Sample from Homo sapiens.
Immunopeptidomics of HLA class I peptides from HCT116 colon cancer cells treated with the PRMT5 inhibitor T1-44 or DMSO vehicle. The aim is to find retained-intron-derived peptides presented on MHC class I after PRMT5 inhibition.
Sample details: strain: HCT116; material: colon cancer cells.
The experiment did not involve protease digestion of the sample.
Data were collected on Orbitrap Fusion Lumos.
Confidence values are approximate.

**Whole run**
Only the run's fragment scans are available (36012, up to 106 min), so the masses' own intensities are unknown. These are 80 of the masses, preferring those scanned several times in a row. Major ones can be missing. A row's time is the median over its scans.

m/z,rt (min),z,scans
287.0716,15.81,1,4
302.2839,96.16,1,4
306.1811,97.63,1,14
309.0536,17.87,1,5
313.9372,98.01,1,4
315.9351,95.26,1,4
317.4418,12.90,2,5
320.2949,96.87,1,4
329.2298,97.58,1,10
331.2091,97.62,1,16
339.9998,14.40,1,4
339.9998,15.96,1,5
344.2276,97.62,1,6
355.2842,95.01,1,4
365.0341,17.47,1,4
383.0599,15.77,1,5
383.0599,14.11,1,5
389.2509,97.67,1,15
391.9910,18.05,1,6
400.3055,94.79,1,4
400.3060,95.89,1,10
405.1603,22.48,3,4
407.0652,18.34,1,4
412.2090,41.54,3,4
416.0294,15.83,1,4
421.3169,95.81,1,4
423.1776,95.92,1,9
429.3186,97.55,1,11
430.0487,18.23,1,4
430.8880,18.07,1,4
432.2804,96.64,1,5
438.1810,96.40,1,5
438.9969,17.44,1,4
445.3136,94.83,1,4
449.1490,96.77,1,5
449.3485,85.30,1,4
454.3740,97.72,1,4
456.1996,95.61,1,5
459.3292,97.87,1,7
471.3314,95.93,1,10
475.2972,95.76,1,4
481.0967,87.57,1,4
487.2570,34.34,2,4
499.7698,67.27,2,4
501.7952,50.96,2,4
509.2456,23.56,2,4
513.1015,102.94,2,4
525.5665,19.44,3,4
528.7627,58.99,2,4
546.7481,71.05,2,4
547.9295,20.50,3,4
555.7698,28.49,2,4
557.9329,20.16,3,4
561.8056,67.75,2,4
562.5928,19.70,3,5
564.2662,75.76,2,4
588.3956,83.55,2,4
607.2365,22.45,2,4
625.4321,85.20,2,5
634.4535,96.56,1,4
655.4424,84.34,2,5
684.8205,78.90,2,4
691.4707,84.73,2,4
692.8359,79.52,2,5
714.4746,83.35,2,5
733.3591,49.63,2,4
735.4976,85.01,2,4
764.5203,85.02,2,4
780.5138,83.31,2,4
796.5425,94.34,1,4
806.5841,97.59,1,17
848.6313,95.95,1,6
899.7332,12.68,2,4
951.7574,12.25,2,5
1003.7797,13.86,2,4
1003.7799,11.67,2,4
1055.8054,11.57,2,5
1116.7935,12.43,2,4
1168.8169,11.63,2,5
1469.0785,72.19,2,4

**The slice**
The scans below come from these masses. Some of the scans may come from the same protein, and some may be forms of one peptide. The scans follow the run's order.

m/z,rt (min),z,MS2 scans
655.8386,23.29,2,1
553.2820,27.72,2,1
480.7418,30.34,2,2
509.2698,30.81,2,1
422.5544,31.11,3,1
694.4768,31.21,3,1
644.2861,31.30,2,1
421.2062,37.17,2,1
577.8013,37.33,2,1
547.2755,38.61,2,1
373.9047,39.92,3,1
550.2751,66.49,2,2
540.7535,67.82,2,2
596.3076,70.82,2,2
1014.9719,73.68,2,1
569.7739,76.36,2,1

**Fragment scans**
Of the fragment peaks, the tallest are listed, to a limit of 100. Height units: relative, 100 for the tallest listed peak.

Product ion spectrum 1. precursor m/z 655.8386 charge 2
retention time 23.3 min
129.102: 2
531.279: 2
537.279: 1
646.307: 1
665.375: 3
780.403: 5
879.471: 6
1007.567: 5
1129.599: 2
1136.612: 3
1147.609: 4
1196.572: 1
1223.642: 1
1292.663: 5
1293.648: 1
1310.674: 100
Candidate sequences:
1. SSEKVDKAQRY - very high, 99%
Fragment matches: b5 = 531.279, y4 = 537.279, b6 = 646.307, y5 = 665.375, y6 = 780.403, y7 = 879.471, y8 = 1007.567, b10 = 1129.599, y9 = 1136.612, y10 = 1223.642, precursor = 1310.674

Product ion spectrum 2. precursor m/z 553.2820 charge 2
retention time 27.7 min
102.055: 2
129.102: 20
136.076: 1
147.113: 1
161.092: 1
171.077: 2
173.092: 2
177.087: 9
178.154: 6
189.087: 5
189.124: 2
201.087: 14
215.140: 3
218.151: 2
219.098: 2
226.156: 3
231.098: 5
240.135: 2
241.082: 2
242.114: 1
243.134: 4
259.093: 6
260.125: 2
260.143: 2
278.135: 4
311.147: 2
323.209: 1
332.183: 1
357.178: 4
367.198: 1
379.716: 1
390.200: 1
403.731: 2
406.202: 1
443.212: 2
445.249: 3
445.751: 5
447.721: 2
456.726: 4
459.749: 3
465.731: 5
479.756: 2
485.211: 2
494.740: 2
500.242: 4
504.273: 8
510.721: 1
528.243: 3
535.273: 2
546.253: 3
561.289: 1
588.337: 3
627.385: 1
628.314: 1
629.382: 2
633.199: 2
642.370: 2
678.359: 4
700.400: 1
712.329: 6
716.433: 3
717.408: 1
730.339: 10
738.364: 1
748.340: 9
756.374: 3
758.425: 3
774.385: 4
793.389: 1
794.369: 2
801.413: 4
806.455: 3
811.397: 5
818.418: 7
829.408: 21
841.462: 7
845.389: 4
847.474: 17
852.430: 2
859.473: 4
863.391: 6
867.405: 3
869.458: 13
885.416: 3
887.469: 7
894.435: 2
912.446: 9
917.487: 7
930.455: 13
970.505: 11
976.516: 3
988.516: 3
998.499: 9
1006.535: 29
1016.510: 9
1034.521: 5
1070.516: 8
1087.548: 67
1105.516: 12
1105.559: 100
Candidate sequences:
1. EEMKKQIEA - very high, 99%
Fragment matches: a1 = 102.055, y2-18 = 201.087, y2 = 219.098, a2 = 231.098, b2-18 = 241.082, b2 = 259.093, y3 = 332.183, y4-17 = 443.212, y8-18^2+ = 479.756, b8-17^2+ = 500.242, y5 = 588.337, b5-18 = 628.314, y6 = 716.433, b6-18 = 756.374, b6 = 774.385, y7 = 847.474, a7 = 859.473, b7-18 = 869.458, b7 = 887.469, y8 = 976.516, a8 = 988.516, b8-18 = 998.499, b8 = 1016.510, precursor = 1105.559

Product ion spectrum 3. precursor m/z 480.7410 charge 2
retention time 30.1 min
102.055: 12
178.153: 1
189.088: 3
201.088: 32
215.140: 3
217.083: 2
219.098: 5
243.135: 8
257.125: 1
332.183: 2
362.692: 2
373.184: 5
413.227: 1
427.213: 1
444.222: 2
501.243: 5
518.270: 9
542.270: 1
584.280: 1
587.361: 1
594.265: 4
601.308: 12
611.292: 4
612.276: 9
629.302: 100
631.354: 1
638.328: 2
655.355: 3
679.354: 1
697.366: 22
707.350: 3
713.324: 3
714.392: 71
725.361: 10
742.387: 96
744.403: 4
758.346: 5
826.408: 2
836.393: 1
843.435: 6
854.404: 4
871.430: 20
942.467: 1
Candidate sequences:
1. SERAGQLEA - very high, 99%
Fragment matches: Imm-E = 102.055, a2 = 189.088, y2-18 = 201.088, int LE-28 = 215.140, b2 = 217.083, y2 = 219.098, int LE = 243.135, int AGQ = 257.125, y3 = 332.183, b7-18^2+ = 362.692, b3 = 373.184, int RAGQ = 413.227, b8-18^2+ = 427.213, b4 = 444.222, b5 = 501.243, a6 = 601.308, b6-18 = 611.292, b6-17 = 612.276, b6 = 629.302, a7 = 714.392, b7-17 = 725.361, b7 = 742.387, y7 = 744.403, a8 = 843.435, b8-17 = 854.404, b8 = 871.430

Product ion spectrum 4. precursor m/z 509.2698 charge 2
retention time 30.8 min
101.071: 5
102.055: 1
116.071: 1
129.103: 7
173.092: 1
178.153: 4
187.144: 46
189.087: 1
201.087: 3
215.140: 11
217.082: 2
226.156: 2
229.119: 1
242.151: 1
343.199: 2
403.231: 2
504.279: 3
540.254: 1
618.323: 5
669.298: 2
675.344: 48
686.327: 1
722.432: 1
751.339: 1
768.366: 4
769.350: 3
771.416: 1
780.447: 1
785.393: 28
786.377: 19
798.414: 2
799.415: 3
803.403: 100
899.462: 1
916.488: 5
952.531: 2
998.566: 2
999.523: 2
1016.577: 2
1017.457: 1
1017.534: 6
Candidate sequences:
1. TLQGNTREV - very high, 99%
Fragment matches: Imm-Q = 101.071, Imm-E = 102.055, a2 = 187.144, b2 = 215.140, y2-18 = 229.119, int LQ = 242.151, b3 = 343.199, y3 = 403.231, y4 = 504.279, y5 = 618.323, y6 = 675.344, b7 = 771.416, y7-18 = 785.393, y7-17 = 786.377, y7 = 803.403, y8-17 = 899.462, y8 = 916.488, precursor = 1017.534

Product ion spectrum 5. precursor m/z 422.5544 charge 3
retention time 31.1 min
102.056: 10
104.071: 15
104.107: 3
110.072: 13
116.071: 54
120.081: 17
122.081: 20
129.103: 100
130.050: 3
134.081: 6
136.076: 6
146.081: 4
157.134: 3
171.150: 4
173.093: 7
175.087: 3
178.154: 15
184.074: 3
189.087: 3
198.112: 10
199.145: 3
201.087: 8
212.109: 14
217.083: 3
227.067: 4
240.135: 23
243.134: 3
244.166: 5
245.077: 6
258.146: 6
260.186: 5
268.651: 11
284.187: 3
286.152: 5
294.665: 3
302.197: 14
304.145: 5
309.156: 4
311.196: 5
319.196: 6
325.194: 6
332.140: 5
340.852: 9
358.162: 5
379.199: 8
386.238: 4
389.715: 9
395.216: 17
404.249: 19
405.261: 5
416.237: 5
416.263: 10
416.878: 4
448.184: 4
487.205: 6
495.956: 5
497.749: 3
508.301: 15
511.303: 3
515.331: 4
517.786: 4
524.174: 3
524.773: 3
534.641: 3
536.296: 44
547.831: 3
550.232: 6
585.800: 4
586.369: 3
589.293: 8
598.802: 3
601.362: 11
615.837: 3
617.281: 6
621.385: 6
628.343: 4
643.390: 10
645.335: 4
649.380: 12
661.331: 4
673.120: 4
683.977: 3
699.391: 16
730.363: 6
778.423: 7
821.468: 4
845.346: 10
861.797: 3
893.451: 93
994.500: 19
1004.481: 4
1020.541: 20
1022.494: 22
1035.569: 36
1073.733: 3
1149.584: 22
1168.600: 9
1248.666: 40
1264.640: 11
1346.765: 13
Candidate sequences:
1. REHILEDEKP - very high, 99%
Fragment matches: Imm-E = 102.056, Imm-H = 110.072, y1 = 116.071, b3^2+ = 212.109, y2 = 244.166, b4^2+ = 268.651, b2 = 286.152, b5^2+ = 325.194, int LED = 358.162, b6^2+ = 389.715, a3 = 395.216, precursor-17^3+ = 416.878, int LEDE = 487.205, a4 = 508.301, b4 = 536.296, y5 = 617.281, a5 = 621.385, b5 = 649.380, y6 = 730.363, b6 = 778.423, b7 = 893.451, a8 = 994.500, b8-18 = 1004.481, b8 = 1022.494

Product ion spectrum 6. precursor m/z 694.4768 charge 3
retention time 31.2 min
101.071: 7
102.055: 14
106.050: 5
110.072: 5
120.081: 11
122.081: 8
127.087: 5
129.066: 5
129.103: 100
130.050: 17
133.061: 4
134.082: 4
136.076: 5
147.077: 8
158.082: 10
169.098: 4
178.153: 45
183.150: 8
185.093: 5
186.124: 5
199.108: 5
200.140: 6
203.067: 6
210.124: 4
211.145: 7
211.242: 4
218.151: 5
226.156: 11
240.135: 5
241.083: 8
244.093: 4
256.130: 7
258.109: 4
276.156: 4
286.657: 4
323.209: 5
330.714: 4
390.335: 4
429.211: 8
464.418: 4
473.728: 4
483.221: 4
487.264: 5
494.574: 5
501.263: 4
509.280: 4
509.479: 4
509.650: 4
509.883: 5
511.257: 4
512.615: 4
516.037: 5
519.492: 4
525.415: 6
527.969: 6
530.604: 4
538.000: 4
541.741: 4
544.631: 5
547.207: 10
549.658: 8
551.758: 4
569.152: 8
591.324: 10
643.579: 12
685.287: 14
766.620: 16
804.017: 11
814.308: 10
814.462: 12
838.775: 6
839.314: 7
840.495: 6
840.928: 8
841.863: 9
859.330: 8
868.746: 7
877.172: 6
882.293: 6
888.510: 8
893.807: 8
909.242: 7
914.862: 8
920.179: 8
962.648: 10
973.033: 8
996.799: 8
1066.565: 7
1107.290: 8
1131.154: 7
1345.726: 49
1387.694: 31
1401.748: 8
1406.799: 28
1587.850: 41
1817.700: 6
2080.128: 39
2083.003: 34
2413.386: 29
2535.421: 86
Candidate sequences: not identified

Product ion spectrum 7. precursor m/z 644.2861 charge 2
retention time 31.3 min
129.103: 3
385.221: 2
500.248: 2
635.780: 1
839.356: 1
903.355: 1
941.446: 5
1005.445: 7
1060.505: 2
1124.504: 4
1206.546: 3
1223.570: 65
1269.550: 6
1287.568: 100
Candidate sequences:
1. RLDDRM(ox)SDTY - high, 90%
Fragment matches: b3 = 385.221, b4 = 500.248, precursor-17^2+ = 635.780, y7-64 = 839.356, y7 = 903.355, b8-64 = 941.446, b8 = 1005.445, precursor = 1287.568

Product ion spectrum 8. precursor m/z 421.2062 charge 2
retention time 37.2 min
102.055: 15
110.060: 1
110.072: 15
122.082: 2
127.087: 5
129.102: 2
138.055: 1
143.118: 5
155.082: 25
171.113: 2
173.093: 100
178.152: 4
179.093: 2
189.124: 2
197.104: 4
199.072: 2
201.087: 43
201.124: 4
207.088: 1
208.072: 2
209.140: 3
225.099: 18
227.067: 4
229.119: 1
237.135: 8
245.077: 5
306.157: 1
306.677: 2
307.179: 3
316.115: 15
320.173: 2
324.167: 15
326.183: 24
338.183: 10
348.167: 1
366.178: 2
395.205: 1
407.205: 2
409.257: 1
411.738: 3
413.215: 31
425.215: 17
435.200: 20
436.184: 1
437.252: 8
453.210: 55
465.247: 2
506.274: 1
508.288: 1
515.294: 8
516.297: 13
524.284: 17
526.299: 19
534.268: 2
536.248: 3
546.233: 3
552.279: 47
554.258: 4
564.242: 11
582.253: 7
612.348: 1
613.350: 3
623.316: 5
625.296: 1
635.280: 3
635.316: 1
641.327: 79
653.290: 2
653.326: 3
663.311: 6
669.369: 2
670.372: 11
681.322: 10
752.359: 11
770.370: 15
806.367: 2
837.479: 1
Candidate sequences:
1. AEDLSHVA - very high, 99%
Fragment matches: Imm-E = 102.055, Imm-H = 110.072, y2-18 = 171.113, a2 = 173.093, y2 = 189.124, int SH-28 = 197.104, b2 = 201.087, int LS = 201.124, int SH-18 = 207.088, int HV-28 = 209.140, int SH = 225.099, int ED-18 = 227.067, int DL = 229.119, int HV = 237.135, int ED = 245.077, int SHV-18 = 306.157, b3 = 316.115, int LSH-18 = 320.173, int SHV = 324.167, y3 = 326.183, int LSH = 338.183, y4-18 = 395.205, y4 = 413.215, int LSHV = 437.252, int DLSH = 453.210, y5-18 = 508.288, y5 = 526.299, y6-18 = 623.316, a6 = 625.296, b6-18 = 635.280, y6 = 641.327, b6 = 653.290, b7 = 752.359, y7 = 770.370

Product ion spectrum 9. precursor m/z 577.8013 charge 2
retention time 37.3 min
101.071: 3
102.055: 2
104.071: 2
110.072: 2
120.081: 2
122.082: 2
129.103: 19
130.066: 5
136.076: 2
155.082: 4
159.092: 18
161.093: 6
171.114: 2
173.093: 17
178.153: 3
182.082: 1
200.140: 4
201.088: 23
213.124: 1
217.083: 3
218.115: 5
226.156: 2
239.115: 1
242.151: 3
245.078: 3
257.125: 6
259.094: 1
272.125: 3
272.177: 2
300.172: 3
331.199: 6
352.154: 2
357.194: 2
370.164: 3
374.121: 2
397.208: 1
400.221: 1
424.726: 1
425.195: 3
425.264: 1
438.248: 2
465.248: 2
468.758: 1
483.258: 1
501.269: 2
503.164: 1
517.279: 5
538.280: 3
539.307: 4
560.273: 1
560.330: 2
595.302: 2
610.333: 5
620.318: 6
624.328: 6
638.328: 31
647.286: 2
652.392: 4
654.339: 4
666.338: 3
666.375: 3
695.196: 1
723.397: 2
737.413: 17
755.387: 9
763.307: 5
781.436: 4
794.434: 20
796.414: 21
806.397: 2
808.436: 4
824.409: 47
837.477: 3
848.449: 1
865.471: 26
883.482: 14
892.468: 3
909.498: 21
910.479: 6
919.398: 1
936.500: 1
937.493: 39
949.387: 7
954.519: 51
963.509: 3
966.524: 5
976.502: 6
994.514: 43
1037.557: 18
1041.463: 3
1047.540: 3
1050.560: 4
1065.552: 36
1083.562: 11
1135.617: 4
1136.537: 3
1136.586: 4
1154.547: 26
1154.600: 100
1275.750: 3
Candidate sequences:
1. AEAKTHWLGAA - very high, 99%
Fragment matches: Imm-E = 102.055, Imm-H = 110.072, Imm-W = 159.092, y2 = 161.093, int LG = 171.114, a2 = 173.093, int AK = 200.140, b2 = 201.088, y3 = 218.115, int TH = 239.115, int LGA = 242.151, b3 = 272.125, int WL-28 = 272.177, int WL = 300.172, y4 = 331.199, int WLG = 357.194, b4 = 400.221, int THW = 425.195, int AKTH = 438.248, y9-18^2+ = 468.758, b5-18 = 483.258, b5 = 501.269, y5 = 517.279, int THWL = 538.280, a6 = 610.333, b6-18 = 620.318, b6 = 638.328, y6 = 654.339, y7 = 755.387, a7 = 796.414, b7-18 = 806.397, b7 = 824.409, y8-18 = 865.471, y8 = 883.482, a8 = 909.498, y9-18 = 936.500, b8 = 937.493, y9 = 954.519, a9 = 966.524, b9-18 = 976.502, b9 = 994.514, a10 = 1037.557, b10-18 = 1047.540, b10 = 1065.552, y10 = 1083.562, precursor = 1154.600

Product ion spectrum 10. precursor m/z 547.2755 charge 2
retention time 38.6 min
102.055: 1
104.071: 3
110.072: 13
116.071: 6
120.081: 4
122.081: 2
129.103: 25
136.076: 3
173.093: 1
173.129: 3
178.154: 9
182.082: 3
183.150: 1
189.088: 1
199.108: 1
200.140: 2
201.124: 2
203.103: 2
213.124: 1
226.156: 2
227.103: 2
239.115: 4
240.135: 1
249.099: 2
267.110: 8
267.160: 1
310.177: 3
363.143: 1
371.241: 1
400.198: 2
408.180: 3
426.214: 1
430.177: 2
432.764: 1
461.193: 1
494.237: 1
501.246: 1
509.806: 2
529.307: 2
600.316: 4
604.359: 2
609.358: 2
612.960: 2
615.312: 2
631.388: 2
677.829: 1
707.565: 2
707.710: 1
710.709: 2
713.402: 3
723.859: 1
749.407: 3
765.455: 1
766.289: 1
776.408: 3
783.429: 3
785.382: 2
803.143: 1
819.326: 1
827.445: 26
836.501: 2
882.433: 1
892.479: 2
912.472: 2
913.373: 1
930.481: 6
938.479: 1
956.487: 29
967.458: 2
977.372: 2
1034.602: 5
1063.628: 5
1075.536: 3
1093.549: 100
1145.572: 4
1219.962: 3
Candidate sequences:
1. HENIVRYY - very high, 99%
Fragment matches: Imm-E = 102.055, Imm-H = 110.072, Imm-Y = 136.076, y1 = 182.082, a2 = 239.115, b2-18 = 249.099, b2 = 267.110, b3-18 = 363.143, b4 = 494.237, y3 = 501.246, y4 = 600.316, y5 = 713.402, b6 = 749.407, y6 = 827.445, b7 = 912.472, y7-18 = 938.479, y7 = 956.487, precursor = 1093.549

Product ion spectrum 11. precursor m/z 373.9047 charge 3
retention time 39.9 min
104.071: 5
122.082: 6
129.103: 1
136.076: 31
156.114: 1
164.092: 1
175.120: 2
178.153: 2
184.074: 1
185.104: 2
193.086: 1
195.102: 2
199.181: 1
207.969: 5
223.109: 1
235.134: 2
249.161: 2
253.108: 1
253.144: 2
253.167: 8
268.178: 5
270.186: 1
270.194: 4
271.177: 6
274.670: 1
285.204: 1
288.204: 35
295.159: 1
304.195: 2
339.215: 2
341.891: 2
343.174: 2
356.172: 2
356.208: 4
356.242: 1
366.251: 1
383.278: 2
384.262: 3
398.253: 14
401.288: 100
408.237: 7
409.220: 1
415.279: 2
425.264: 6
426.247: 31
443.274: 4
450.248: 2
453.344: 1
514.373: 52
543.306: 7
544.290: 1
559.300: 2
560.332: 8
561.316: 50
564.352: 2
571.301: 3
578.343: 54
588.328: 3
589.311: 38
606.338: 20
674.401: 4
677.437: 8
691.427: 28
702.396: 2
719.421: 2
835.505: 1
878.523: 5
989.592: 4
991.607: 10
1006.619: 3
Candidate sequences:
1. KRASYILRL - very high, 99%
Fragment matches: Imm-Y = 136.076, b2-17 = 268.178, y2-18 = 270.194, y2-17 = 271.177, b2 = 285.204, y2 = 288.204, b5-17^2+ = 295.159, b3 = 356.242, y3-18 = 383.278, y3-17 = 384.262, y3 = 401.288, a4 = 415.279, b4-18 = 425.264, b4-17 = 426.247, b4 = 443.274, y4 = 514.373, a5 = 578.343, b5-18 = 588.328, b5-17 = 589.311, b5 = 606.338, y5 = 677.437, a6 = 691.427, b6-17 = 702.396, b6 = 719.421, y7 = 835.505, y8 = 991.607

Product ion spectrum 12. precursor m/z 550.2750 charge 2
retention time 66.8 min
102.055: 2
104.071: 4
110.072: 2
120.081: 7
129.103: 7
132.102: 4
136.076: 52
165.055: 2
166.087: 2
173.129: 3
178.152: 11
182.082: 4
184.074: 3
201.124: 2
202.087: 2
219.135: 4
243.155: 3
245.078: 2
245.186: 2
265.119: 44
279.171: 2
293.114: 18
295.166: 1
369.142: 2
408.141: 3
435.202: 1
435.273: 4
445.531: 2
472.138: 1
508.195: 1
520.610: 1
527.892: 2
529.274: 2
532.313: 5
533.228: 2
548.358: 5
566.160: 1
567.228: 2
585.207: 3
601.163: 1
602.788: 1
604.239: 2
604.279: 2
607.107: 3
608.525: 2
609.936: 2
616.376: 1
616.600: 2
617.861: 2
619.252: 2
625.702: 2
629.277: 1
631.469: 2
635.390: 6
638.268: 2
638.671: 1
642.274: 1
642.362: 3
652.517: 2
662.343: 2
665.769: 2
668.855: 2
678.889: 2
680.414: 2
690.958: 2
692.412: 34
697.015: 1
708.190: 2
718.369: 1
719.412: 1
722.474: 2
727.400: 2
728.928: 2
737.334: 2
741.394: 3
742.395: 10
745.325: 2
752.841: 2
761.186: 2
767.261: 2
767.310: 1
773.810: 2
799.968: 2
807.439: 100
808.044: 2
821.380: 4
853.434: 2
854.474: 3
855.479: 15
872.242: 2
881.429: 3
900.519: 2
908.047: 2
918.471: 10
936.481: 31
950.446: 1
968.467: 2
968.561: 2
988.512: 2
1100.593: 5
Candidate sequences:
1. YEDGSIRIF - very high, 99%
Fragment matches: Imm-E = 102.055, Imm-F = 120.081, Imm-Y = 136.076, y1 = 166.087, int SI-28 = 173.129, int SI = 201.124, int ED = 245.078, a2 = 265.119, y2 = 279.171, b2 = 293.114, b3 = 408.141, y3 = 435.273, y4 = 548.358, y5 = 635.390, y6 = 692.412, y7 = 807.439, b7 = 821.380, y8-18 = 918.471, y8 = 936.481

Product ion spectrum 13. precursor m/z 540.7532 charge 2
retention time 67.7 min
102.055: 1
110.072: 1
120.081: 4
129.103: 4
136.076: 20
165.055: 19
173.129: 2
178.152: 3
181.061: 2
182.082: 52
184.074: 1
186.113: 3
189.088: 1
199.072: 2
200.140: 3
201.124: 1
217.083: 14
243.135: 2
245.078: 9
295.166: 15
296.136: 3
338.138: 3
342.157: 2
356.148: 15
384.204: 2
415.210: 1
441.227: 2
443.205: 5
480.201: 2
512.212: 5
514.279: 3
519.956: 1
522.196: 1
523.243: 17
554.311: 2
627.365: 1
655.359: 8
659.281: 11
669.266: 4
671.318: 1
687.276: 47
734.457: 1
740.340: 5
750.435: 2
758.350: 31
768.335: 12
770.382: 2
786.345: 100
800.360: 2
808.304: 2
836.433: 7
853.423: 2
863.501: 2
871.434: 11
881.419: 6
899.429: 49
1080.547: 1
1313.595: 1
Candidate sequences:
1. DETGHFVLY - very high, 99%
Fragment matches: Imm-E = 102.055, Imm-H = 110.072, Imm-F = 120.081, Imm-Y = 136.076, y1 = 182.082, a2 = 217.083, b2 = 245.078, y2 = 295.166, int TGH = 296.136, int GHF = 342.157, int HFV = 384.204, int GHFV = 441.227, int TGHF = 443.205, b5-18 = 522.196, a6 = 659.281, b6-18 = 669.266, b6 = 687.276, a7 = 758.350, b7-18 = 768.335, b7 = 786.345, y7 = 836.433, a8 = 871.434, b8-18 = 881.419, b8 = 899.429

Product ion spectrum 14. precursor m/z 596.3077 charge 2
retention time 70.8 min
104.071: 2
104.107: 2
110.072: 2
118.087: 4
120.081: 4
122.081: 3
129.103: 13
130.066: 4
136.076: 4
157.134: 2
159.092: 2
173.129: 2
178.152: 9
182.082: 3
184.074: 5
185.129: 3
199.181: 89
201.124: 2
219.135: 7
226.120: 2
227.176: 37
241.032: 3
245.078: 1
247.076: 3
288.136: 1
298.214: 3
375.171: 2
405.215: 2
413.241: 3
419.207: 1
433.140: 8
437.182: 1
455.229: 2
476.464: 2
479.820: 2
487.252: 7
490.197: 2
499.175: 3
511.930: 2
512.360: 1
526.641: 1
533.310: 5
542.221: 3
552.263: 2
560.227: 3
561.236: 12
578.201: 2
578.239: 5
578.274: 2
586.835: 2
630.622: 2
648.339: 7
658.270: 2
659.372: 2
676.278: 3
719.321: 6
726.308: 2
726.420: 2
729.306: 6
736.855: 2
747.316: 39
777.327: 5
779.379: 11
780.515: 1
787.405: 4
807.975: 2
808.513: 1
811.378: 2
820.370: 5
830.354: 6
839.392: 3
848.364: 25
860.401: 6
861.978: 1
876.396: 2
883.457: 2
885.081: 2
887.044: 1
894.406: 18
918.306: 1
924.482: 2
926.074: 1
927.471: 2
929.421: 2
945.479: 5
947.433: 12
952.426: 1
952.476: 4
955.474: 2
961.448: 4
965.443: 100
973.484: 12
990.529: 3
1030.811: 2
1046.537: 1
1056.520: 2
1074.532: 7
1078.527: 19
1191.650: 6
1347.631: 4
Candidate sequences:
1. IIADMDKWTV - very high, 99%
Fragment matches: y1 = 118.087, int IA-28 = 157.134, Imm-W = 159.092, int IA = 185.129, a2 = 199.181, y2-18 = 201.124, y2 = 219.135, b2 = 227.176, int DM = 247.076, int WT = 288.136, b3 = 298.214, int MDK = 375.171, y3 = 405.215, b4 = 413.241, int ADMD = 433.140, int DMDK = 490.197, y4 = 533.310, y5 = 648.339, y6 = 779.379, b7 = 787.405, y7-18 = 876.396, y7 = 894.406, y8-18 = 947.433, b8-18 = 955.474, y8 = 965.443, b8 = 973.484, a9 = 1046.537, b9-18 = 1056.520, b9 = 1074.532, y9 = 1078.527

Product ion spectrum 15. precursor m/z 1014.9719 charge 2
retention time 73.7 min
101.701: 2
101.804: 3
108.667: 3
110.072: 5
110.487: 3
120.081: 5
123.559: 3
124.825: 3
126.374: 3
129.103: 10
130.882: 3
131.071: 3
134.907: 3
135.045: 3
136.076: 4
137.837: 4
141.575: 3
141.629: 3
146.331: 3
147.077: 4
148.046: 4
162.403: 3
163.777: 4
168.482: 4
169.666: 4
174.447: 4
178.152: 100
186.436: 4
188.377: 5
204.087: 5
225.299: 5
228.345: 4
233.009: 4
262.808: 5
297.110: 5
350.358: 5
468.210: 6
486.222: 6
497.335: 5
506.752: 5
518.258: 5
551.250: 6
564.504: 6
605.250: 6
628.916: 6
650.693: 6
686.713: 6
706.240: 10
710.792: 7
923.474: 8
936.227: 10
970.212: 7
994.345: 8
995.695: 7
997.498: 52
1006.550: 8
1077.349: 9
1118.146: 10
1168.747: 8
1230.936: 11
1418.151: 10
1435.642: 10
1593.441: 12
Candidate sequences: none found

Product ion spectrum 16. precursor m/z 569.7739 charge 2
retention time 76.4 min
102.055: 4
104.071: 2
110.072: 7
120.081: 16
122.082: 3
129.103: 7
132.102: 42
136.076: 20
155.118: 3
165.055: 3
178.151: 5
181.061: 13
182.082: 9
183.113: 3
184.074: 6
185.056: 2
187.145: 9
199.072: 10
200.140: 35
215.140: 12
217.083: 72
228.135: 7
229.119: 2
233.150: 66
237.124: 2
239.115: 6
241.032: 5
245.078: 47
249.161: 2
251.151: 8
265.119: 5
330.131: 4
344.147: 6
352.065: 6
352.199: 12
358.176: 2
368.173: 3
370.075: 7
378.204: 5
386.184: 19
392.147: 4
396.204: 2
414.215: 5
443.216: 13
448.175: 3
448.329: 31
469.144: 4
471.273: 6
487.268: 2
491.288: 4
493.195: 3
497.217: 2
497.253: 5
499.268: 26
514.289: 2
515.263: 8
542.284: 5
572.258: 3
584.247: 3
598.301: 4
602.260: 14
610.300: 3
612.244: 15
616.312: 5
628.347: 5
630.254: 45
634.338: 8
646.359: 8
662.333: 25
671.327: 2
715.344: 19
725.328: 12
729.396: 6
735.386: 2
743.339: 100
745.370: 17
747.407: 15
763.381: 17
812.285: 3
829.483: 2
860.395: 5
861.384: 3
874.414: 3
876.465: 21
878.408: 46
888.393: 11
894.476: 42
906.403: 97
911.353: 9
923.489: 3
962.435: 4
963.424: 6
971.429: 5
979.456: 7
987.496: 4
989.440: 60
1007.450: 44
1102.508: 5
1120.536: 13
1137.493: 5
Candidate sequences:
1. DEFTHLYTL - very high, 99%
Fragment matches: Imm-E = 102.055, Imm-H = 110.072, Imm-F = 120.081, y1 = 132.102, Imm-Y = 136.076, y2-18 = 215.140, a2 = 217.083, y2 = 233.150, int YT-28 = 237.124, int TH = 239.115, b2 = 245.078, int HL = 251.151, int YT = 265.119, int THL = 352.199, int FTH-18 = 368.173, y3-18 = 378.204, int FTH = 386.184, b3 = 392.147, int HLY = 414.215, y4-18 = 491.288, b4 = 493.195, int FTHL = 499.268, int THLY = 515.263, a5 = 602.260, b5-18 = 612.244, y5-18 = 628.347, b5 = 630.254, y5 = 646.359, a6 = 715.344, b6-18 = 725.328, y6-18 = 729.396, b6 = 743.339, y6 = 747.407, y7-18 = 876.465, a7 = 878.408, b7-18 = 888.393, y7 = 894.476, b7 = 906.403, a8 = 979.456, b8-18 = 989.440, b8 = 1007.450

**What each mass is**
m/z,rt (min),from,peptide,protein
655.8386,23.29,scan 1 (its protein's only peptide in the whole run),SSEKVDKAQRY,MTMR14 (rests on one peptide)
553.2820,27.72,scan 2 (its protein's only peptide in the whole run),EEMKKQIEA,ATP7A (rests on one peptide)
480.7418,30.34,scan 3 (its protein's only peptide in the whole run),SERAGQLEA,HOOK2 (rests on one peptide)
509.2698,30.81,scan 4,TLQGNTREV,ETF1
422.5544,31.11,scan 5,REHILEDEKP,LONP2
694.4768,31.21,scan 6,unassigned,-
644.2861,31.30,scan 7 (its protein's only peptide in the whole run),RLDDRM(ox)SDTY,KCNG3 (rests on one peptide)
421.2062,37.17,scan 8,AEDLSHVA,SMG1
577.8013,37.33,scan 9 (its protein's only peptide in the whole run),AEAKTHWLGAA,SCG2 (rests on one peptide)
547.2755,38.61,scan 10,HENIVRYY,EIF2AK4
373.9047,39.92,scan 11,KRASYILRL,SMG1
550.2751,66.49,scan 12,YEDGSIRIF,WDR3
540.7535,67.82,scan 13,DETGHFVLY,PPWD1
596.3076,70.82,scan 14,IIADMDKWTV,FNIP1
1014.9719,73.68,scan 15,unassigned,-
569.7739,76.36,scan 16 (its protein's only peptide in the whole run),DEFTHLYTL,CALR (rests on one peptide)

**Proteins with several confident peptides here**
- Scans 8 and 11: 2 peptides of Serine/threonine-protein kinase SMG1 (SMG1, Q96Q15). These scans cover residues 372-379 and 2084-2092 of its 3661 residues.